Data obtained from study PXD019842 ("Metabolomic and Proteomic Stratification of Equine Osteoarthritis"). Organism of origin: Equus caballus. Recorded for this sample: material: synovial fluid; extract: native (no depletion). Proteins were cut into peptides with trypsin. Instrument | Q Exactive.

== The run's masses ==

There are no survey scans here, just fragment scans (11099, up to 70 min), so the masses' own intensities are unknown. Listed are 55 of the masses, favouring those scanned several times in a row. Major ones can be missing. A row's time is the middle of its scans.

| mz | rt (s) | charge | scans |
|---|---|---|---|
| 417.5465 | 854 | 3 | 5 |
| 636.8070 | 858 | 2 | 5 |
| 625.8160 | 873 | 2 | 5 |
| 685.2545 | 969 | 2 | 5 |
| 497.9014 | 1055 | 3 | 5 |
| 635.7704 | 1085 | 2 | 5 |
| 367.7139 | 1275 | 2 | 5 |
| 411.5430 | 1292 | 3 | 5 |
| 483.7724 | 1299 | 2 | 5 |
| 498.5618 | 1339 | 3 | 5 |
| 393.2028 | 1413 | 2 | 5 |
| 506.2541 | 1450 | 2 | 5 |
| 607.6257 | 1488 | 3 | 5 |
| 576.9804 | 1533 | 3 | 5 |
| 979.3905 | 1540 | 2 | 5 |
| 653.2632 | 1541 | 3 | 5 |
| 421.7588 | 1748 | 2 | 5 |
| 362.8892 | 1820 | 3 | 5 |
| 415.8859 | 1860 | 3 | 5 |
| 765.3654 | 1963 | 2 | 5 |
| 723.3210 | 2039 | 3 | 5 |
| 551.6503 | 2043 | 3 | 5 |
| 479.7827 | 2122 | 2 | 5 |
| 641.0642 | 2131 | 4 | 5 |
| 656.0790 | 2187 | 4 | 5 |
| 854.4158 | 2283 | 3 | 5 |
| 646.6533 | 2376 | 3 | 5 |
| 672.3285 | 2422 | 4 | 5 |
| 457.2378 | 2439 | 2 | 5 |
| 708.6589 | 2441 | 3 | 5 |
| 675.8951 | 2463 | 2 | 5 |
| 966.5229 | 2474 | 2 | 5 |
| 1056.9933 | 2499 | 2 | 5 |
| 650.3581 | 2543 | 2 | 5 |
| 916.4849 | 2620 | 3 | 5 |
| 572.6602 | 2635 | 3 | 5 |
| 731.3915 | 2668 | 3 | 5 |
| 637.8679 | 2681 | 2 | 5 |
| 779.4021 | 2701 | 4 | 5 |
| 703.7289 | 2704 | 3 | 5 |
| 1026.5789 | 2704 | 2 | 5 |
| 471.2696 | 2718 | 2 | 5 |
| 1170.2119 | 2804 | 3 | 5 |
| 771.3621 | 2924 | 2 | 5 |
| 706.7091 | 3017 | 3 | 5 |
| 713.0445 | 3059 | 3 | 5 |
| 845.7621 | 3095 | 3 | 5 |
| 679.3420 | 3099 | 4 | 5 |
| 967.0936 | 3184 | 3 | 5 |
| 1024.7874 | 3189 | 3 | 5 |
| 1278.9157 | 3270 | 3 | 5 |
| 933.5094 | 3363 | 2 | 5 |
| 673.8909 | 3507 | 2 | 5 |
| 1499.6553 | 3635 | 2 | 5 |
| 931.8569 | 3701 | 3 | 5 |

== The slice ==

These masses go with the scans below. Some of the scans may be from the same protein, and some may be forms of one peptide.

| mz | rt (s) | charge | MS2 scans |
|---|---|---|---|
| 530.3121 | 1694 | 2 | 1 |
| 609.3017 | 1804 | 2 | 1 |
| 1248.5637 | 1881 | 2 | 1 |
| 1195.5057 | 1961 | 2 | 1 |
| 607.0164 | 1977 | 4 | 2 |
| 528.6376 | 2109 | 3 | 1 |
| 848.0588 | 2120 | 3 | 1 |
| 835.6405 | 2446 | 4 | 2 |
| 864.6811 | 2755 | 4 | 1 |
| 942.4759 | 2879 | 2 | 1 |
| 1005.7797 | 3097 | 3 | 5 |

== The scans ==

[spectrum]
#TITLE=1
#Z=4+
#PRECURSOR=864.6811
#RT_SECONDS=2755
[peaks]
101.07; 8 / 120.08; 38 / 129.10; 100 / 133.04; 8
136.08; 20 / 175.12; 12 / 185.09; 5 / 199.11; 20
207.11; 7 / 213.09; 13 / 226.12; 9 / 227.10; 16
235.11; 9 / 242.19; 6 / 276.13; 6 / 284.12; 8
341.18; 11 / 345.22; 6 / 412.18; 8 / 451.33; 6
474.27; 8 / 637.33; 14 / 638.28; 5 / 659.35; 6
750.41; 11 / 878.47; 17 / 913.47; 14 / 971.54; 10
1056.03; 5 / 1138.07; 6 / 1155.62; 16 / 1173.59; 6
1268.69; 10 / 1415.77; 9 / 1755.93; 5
Peak annotations:
Imm-F 120.08
PE-CO internal 199.11
Imm-Y 136.08
y14++ 878.47
PE internal 227.10
y9 1155.62
y7 913.47
y5 637.33
PD internal 213.09
y1 175.12
PDK internal 341.18
y6 750.41
y10 1268.69
y11 1415.77
Imm-C(cam) 133.04
PDA internal 284.12
Imm-Q 101.07
PDAQ internal 412.18
y4 474.27
b2 242.19
FQ internal 276.13
y3 345.22
y19++ 1173.59
y18++ 1138.07
PEPDAQ internal 638.28
y14 1755.93
PD-CO internal 185.09
y17-NH3++ 1056.03
Suggested sequence: LKPEPDAQC[Carbamidomethyl]AAFQEDPDKFLGK[Carbamidomethyl]YLYEVAR, 40%
Protein: Albumin (ALB, P35747), if the peptide is right

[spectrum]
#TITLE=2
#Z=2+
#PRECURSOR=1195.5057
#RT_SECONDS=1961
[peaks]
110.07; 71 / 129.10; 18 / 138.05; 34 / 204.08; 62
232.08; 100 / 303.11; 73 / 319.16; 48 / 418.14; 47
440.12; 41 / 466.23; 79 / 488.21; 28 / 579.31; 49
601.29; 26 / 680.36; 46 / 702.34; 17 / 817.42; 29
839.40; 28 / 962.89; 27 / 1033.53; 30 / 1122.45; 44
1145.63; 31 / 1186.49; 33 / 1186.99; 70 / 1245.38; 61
Peak annotations:
b2 232.08
y4 466.23
b3 303.11
Imm-H 110.07
precursor-NH3++ 1186.99
a2 204.08
b11 1245.38
y5 579.31
y3 319.16
b4 418.14
y6 680.36
b20++ 1122.45
precursor-H2O++ 1186.49
y10 1145.63
y7 817.42
b17++ 962.89
y1-H2O 129.10
y12-NH3++ 702.34
Suggested sequence: C[Carbamidomethyl]AADESAENC[Carbamidomethyl]DKSLHTLFGDK plus a sodium ion in place of a proton (+21.982 Da), site not determined, 90%
Protein: Albumin (ALB, P35747)

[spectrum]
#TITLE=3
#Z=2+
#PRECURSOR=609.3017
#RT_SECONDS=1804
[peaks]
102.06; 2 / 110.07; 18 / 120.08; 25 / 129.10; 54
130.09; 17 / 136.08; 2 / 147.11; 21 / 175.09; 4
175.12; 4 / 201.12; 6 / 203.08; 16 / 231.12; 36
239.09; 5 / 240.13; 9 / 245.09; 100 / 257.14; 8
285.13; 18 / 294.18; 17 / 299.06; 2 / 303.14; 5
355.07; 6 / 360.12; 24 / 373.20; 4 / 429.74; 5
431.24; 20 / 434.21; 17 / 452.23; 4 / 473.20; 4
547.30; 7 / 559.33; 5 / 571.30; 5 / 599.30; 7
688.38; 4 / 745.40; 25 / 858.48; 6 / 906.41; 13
Peak annotations:
b2 245.09
y1-H2O 129.10
Imm-F 120.08
y6 745.40
b3 360.12
y1 147.11
y3 431.24
HF internal 285.13
Imm-H 110.07
y2 294.18
y1-NH3 130.09
b8-H2O 906.41
HF-CO internal 257.14
y7 858.48
y4 559.33
y7++ 429.74
y5 688.38
b4 473.20
GEKH internal 452.23
y6++ 373.20
Imm-E 102.06
Suggested sequence: FN[Ammonia-loss]DLGEKHFK, 75%
Protein: Albumin (ALB, P35747), if the peptide is right

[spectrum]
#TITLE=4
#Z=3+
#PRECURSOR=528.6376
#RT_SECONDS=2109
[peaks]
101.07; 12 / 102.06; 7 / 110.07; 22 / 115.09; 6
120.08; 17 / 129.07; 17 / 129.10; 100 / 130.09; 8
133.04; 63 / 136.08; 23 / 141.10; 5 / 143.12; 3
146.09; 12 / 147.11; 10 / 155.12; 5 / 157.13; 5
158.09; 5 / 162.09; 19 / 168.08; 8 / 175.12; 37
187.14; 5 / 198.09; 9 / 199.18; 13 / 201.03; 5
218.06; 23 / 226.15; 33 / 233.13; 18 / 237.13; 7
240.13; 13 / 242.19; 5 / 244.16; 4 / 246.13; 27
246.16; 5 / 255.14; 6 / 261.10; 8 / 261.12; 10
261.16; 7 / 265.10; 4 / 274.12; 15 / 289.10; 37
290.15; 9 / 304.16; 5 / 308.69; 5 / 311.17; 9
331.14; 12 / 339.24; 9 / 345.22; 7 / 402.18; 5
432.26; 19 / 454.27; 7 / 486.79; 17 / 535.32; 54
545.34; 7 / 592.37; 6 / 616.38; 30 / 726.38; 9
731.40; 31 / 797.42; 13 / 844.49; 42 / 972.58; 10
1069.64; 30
Peak annotations:
Imm-C(cam) 133.04
y9++ 535.32
y7 844.49
y1 175.12
b3 289.10
y6 731.40
y9 1069.64
y5 616.38
y3 432.26
b2 129.07
y8++ 486.79
GC[Carbamidomethyl]L internal 331.14
a2 101.07
y8 972.58
IPK internal 339.24
a3 261.10
y4 545.34
PKLD internal 454.27
Imm-E 102.06
y2 304.16
y5++ 308.69
b4 402.18
y1-NH3 158.09
Suggested sequence: AGC[Carbamidomethyl]LIPKLDALKER, 99%
Protein: a variant or close relative of Albumin (ALB, P35747)

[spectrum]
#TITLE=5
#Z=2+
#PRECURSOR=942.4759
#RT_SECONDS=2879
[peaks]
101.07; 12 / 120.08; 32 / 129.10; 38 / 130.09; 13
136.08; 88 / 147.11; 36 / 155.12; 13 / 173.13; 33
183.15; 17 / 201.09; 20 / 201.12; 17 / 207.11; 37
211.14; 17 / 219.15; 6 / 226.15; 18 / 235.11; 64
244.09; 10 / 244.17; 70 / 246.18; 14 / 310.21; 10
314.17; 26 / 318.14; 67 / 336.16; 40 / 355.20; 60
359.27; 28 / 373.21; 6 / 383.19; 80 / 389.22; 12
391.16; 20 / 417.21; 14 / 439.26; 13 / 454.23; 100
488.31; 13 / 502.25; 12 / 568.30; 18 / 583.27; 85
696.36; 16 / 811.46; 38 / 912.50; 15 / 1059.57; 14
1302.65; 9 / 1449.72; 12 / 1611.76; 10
Peak annotations:
Imm-Y 136.08
y2 244.17
b3-H2O 318.14
b2 235.11
y3-H2O 355.20
b3 336.16
y7 811.46
y1-H2O 129.10
a2 207.11
y1 147.11
TV-CO internal 173.13
Imm-F 120.08
FDQ internal 391.16
PLVEE internal 568.30
y2-H2O 226.15
PL internal 211.14
TV internal 201.12
PL-CO internal 183.15
y8 912.50
y9 1059.57
b4-H2O 417.21
y1-NH3 130.09
PLVE internal 439.26
Imm-Q 101.07
y12 1449.72
y4 502.25
DQ internal 244.09
PLV internal 310.21
y11 1302.65
y3 373.21
Suggested sequence: YATVFDQFTPLVEEPK, 99%
Protein: a variant or close relative of Albumin (ALB, P35747)

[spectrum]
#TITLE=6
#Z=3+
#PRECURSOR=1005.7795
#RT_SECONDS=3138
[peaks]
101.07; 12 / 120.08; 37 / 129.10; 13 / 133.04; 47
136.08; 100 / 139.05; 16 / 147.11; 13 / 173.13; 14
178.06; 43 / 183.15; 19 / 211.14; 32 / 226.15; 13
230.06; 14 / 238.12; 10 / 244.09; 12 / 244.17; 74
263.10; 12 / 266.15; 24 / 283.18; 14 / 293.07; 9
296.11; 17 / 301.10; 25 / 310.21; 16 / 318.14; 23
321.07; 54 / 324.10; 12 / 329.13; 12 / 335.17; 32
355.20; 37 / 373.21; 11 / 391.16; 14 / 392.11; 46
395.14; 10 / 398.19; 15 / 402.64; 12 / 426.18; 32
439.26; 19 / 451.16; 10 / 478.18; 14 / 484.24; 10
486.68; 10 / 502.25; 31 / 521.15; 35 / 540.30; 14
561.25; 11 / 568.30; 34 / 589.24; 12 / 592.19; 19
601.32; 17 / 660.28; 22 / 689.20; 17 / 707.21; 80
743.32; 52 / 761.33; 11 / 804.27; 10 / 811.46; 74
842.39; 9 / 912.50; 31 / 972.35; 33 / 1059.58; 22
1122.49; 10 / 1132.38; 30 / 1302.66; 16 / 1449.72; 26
Relative to scan 5, the neutral mass is about 1131.38 Da heavier. Recurring here: scan 5's y2, y3, y4, y7, y8, y9, y11 and y12.
Peak annotations:
Imm-Y 136.08
b6 707.21
y7 811.46
y2 244.17
b2 321.07
a1 133.04
b3 392.11
Imm-F 120.08
y3-H2O 355.20
b4 521.15
PLVEE internal 568.30
b9 972.35
PPAC[Carbamidomethyl] internal 426.18
PL internal 211.14
y8 912.50
y4 502.25
b10 1132.38
y12 1449.72
PPA internal 266.15
PPAC[Carbamidomethyl]YA internal 660.28
y9 1059.58
PLVE internal 439.26
b5 592.19
PL-CO internal 183.15
b6-H2O 689.20
y5 601.32
C[Carbamidomethyl]Y-CO internal 296.11
PLV internal 310.21
y11 1302.66
FDQ internal 391.16
y1-H2O 129.10
y2-H2O 226.15
y1 147.11
DQ internal 244.09
FD internal 263.10
PPAC[Carbamidomethyl]Y internal 589.24
C[Carbamidomethyl]Y internal 324.10
PAC[Carbamidomethyl] internal 329.13
Imm-Q 101.07
y3 373.21
AC[Carbamidomethyl]Y internal 395.14
b7 804.27
y4-H2O 484.24
a2 293.07
Suggested sequence: C[Carbamidomethyl]C[Carbamidomethyl]AEADPPAC[Carbamidomethyl]YATVFDQFTPLVEEPK, 99%
Protein: a variant or close relative of Albumin (ALB, P35747)

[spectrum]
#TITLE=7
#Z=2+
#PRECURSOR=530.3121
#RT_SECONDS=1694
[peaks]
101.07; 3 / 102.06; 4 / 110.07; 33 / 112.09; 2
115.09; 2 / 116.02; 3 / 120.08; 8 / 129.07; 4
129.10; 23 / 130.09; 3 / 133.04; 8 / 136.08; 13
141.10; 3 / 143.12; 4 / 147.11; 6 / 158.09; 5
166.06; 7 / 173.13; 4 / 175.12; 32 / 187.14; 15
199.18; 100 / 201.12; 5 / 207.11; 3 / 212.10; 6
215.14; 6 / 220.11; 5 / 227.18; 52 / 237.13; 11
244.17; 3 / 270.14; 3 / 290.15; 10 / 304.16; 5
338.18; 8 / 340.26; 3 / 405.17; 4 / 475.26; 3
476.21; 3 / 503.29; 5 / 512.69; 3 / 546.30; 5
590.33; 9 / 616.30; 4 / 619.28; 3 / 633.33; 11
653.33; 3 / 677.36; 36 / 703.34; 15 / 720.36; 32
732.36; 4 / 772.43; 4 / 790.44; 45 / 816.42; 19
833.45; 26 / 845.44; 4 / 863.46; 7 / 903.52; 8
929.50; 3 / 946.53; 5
Peak annotations:
a2 199.18
b2 227.18
y6 720.36
y1 175.12
y7 833.45
y7-NH3 816.42
y6-NH3 703.34
y5 633.33
LS internal 201.12
y8 946.53
y2 304.16
y4 546.30
y1-NH3 158.09
Imm-E 102.06
LS-CO internal 173.13
y5-NH3 616.30
y8-NH3 929.50
y3 475.26
b3 340.26
Imm-R-NH3 112.09
Suggested sequence: ILLSSAK[Carbamyl]ER, 90%
Protein: Albumin (ALB, P35747)

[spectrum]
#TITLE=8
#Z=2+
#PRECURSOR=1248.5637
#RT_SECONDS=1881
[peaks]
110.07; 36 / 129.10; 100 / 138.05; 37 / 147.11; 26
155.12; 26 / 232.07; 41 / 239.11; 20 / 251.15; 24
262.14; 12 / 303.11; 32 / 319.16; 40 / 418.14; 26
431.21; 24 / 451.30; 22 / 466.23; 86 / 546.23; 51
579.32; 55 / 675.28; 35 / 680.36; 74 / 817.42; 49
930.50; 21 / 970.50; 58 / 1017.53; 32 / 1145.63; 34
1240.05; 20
Against scan 2, the neutral mass is about 106.12 Da heavier. Shared peaks include that scan's y3, y4, y5, y6, y7 and y10.
Peak annotations:
y1-H2O 129.10
y4 466.23
y6 680.36
y5 579.32
b5 546.23
y7 817.42
C[Carbamidomethyl]A internal 232.07
y3 319.16
Imm-H 110.07
b6 675.28
y10 1145.63
C[Carbamidomethyl]AA internal 303.11
y9 1017.53
C[Carbamidomethyl]AAD internal 418.14
y1 147.11
b4 431.21
LH internal 251.15
y8 930.50
HT internal 239.11
precursor-NH3++ 1240.05
y2 262.14
Suggested sequence: KC[Carbamidomethyl]AADESAENC[Carbamidomethyl]DKSLHTLFGDK, 99%
Protein: Albumin (ALB, P35747)

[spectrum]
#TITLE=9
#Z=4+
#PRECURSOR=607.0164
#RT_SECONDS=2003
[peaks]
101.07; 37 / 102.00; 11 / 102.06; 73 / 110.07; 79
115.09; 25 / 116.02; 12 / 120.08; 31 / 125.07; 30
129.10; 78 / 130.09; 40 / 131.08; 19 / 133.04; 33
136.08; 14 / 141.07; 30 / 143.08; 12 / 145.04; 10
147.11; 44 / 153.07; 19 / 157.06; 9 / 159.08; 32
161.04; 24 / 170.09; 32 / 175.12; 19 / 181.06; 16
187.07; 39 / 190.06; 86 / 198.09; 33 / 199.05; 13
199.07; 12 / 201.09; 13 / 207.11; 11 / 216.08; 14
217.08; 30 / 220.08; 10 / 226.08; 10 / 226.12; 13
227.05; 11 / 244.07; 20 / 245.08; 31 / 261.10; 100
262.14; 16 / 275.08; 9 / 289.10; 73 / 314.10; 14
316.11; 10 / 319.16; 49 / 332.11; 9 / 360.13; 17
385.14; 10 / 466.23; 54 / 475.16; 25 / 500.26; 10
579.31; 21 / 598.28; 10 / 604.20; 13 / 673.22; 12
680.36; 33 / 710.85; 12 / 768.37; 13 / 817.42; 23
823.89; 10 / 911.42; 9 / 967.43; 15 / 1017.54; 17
Compared with scan 2, this peptide measures about 35.04 Da heavier. The peaks in common include scan 2's y3, y4, y5, y6 and y7.
Peak annotations:
a2 261.10
a1 190.06
Imm-H 110.07
y1-H2O 129.10
Imm-E 102.06
b2 289.10
y4 466.23
y3 319.16
y1 147.11
y1-NH3 130.09
AD internal 187.07
y6 680.36
Imm-C(cam) 133.04
SA internal 159.08
DE internal 245.08
Imm-F 120.08
ES internal 217.08
SA-H2O internal 141.07
AA-CO internal 115.09
b4 475.16
y7 817.42
y5 579.31
SA-CO internal 131.08
b3 360.13
y9 1017.54
y2 262.14
y17-NH3++ 967.43
DES-H2O internal 314.10
AE internal 201.09
b5 604.20
AA internal 143.08
b6-H2O 673.22
y12++ 710.85
ES-H2O internal 199.07
y14-NH3++ 823.89
y9-H2O++ 500.26
ADE internal 316.11
NC[Carbamidomethyl] internal 275.08
DES internal 332.11
y16++ 911.42
Suggested sequence: [Carbamidomethyl]-C[Carbamidomethyl]AADESAENC[Carbamidomethyl]DKSLHTLFGDK, 75%
Protein: Albumin (ALB, P35747), if the peptide is right

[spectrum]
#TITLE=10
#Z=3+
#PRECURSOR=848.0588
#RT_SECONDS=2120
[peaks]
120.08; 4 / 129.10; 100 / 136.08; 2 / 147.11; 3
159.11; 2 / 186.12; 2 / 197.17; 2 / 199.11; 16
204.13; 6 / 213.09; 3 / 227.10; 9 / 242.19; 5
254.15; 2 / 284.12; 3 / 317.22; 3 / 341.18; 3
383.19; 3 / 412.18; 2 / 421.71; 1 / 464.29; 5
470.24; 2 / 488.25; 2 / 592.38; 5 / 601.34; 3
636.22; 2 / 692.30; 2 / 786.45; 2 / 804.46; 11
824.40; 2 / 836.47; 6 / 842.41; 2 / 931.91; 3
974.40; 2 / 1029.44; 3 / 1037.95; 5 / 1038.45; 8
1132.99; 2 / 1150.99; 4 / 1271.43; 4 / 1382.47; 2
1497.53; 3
Peak annotations:
y1-H2O 129.10
y18++ 13C 1038.45
y2 204.13
b2 242.19
y18++ 1037.95
y5 592.38
y4 464.29
Imm-F 120.08
y20++ 1150.99
y3 317.22
y16++ 931.91
PDA internal 284.12
y1 147.11
y18-NH3++ 1029.44
PDAQ internal 412.18
y7 842.41
y7-H2O 824.40
y3++ 159.11
y2-H2O 186.12
y7++ 421.71
Suggested sequence: LKPEPDAQC[Carbamidomethyl]AAFQEDPDKFLGK with a calcium ion in place of two protons (+37.947 Da) (unlocalised), 40%
Protein: Albumin (ALB, P35747), if the peptide is right

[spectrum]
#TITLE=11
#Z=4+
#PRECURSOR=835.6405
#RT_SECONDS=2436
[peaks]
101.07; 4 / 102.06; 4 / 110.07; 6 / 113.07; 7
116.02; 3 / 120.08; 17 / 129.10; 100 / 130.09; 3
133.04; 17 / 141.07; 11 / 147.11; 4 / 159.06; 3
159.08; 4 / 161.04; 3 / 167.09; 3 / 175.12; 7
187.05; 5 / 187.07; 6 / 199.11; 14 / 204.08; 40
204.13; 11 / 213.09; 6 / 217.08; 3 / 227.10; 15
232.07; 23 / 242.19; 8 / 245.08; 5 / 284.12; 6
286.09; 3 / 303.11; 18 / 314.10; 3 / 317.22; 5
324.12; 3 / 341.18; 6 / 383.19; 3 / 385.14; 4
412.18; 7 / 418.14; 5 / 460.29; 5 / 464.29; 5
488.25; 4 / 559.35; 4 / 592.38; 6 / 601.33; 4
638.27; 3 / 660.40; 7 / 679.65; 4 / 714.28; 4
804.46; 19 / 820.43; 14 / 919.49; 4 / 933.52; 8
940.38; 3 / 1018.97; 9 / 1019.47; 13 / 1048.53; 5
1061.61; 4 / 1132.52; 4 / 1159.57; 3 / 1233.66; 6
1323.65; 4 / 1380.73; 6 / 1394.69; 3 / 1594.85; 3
Peak annotations:
a2 204.08
b2 232.07
b3 303.11
Imm-F 120.08
a1 133.04
y7 820.43
y8 933.52
y1 175.12
y6 660.40
y11 1233.66
y12 1380.73
Imm-H 110.07
b4 418.14
y4 460.29
y5 559.35
Imm-E 102.06
y9 1061.61
y14 1594.85
Suggested sequence: C[Carbamidomethyl]AADESAENC[Carbamidomethyl]DKSLH[Carbamidomethyl]TLFGDKLC[Carbamidomethyl]TVATLR, 15%; C[Carbamidomethyl]AADESAENC[Carbamidomethyl]DK[Carbamidomethyl]SLHTLFGDKLC[Carbamidomethyl]TVATLR, 5%
Protein: Albumin (ALB, P35747), if the peptide is right

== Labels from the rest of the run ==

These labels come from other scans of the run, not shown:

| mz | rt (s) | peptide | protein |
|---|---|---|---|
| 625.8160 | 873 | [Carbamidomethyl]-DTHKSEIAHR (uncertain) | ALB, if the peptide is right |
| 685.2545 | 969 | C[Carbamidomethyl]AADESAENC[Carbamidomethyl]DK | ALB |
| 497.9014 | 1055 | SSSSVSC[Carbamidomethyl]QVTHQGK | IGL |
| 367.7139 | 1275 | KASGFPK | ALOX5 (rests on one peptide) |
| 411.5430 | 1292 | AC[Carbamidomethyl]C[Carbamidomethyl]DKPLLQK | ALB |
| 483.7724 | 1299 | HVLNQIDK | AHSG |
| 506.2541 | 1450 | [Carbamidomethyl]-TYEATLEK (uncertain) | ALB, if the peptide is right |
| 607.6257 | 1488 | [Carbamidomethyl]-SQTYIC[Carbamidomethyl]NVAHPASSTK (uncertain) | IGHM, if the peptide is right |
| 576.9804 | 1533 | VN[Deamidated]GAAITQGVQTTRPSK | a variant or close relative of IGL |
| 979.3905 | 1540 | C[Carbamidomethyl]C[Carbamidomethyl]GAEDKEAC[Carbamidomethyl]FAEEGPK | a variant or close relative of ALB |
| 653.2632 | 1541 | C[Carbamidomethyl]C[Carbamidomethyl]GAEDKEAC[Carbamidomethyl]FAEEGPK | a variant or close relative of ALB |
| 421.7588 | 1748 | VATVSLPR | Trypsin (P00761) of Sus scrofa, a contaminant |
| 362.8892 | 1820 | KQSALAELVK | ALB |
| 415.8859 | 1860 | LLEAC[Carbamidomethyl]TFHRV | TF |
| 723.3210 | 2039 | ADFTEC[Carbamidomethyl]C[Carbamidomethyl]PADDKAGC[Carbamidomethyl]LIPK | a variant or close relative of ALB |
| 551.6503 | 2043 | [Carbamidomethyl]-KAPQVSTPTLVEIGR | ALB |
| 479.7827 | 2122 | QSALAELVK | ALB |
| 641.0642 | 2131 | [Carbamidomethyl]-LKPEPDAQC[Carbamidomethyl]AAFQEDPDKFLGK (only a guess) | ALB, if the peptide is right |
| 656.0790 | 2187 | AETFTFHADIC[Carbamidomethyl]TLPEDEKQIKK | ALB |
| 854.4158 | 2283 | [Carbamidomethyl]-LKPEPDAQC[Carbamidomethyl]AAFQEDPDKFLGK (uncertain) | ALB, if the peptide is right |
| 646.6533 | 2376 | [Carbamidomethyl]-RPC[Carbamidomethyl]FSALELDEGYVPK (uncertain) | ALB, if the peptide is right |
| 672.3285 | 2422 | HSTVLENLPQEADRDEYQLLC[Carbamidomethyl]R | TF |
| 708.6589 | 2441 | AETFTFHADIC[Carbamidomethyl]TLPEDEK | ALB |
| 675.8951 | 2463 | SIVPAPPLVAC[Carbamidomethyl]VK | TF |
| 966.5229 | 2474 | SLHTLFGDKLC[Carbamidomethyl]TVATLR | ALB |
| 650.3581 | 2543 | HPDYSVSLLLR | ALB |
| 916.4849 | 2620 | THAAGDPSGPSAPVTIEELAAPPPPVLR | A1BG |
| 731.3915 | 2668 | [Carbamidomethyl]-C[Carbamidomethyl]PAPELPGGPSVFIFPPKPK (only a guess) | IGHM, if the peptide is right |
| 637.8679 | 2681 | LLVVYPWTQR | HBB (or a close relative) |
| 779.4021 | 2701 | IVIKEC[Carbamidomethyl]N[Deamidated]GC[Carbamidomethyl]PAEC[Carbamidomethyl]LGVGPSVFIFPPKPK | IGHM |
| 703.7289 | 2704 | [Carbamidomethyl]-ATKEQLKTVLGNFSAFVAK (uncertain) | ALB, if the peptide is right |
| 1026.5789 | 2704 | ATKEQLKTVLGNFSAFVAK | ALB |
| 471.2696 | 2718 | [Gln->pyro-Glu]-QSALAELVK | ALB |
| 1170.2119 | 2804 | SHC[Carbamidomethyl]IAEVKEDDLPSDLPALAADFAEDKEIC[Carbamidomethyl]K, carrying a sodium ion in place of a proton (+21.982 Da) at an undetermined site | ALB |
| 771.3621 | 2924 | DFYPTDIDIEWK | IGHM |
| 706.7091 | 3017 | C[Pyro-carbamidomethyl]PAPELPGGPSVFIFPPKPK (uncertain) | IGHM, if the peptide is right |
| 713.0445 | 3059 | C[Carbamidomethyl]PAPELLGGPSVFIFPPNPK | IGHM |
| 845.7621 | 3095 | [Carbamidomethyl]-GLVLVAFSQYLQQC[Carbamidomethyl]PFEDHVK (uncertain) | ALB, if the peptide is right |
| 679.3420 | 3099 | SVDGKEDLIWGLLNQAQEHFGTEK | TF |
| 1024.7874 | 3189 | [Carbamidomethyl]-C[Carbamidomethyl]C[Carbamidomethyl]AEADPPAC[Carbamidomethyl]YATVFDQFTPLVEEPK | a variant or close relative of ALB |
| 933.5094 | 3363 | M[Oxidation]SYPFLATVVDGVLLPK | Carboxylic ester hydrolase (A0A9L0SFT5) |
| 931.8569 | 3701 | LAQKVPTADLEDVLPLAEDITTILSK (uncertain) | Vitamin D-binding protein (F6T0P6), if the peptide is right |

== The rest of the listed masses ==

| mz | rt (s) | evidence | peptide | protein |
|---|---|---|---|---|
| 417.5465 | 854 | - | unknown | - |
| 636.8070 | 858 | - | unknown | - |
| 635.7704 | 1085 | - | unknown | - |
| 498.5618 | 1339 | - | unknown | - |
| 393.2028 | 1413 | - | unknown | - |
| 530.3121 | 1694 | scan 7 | ILLSSAK[Carbamyl]ER | ALB |
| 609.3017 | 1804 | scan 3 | FN[Ammonia-loss]DLGEKHFK (uncertain) | ALB, if the peptide is right |
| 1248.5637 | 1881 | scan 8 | KC[Carbamidomethyl]AADESAENC[Carbamidomethyl]DKSLHTLFGDK | ALB |
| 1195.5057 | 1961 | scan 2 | C[Carbamidomethyl]AADESAENC[Carbamidomethyl]DKSLHTLFGDK + a sodium ion in place of a proton (+21.982 Da) (site open) | ALB |
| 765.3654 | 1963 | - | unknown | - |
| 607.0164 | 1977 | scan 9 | [Carbamidomethyl]-C[Carbamidomethyl]AADESAENC[Carbamidomethyl]DKSLHTLFGDK (uncertain) | ALB, if the peptide is right |
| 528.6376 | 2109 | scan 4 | AGC[Carbamidomethyl]LIPKLDALKER | a variant or close relative of ALB |
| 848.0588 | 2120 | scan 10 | LKPEPDAQC[Carbamidomethyl]AAFQEDPDKFLGK plus a calcium ion in place of two protons (+37.947 Da), site not determined (only a guess) | ALB, if the peptide is right |
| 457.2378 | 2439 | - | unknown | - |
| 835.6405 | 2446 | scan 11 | C[Carbamidomethyl]AADESAENC[Carbamidomethyl]DKSLH[Carbamidomethyl]TLFGDKLC[Carbamidomethyl]TVATLR (only a guess) | ALB, if the peptide is right |
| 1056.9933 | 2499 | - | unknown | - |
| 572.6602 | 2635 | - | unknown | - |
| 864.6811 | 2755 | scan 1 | LKPEPDAQC[Carbamidomethyl]AAFQEDPDKFLGK[Carbamidomethyl]YLYEVAR (only a guess) | ALB, if the peptide is right |
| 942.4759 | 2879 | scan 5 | YATVFDQFTPLVEEPK | a variant or close relative of ALB |
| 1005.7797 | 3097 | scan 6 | C[Carbamidomethyl]C[Carbamidomethyl]AEADPPAC[Carbamidomethyl]YATVFDQFTPLVEEPK | a variant or close relative of ALB |
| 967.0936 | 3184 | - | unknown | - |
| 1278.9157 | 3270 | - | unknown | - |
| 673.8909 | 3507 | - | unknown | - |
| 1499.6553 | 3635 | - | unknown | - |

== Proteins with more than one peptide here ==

- Scans 2, 4, 5, 6, 7 and 8: 6 peptides of Albumin (ALB, P35747) or of its close relatives. Scans 1, 3, 9, 10 and 11 may belong here too.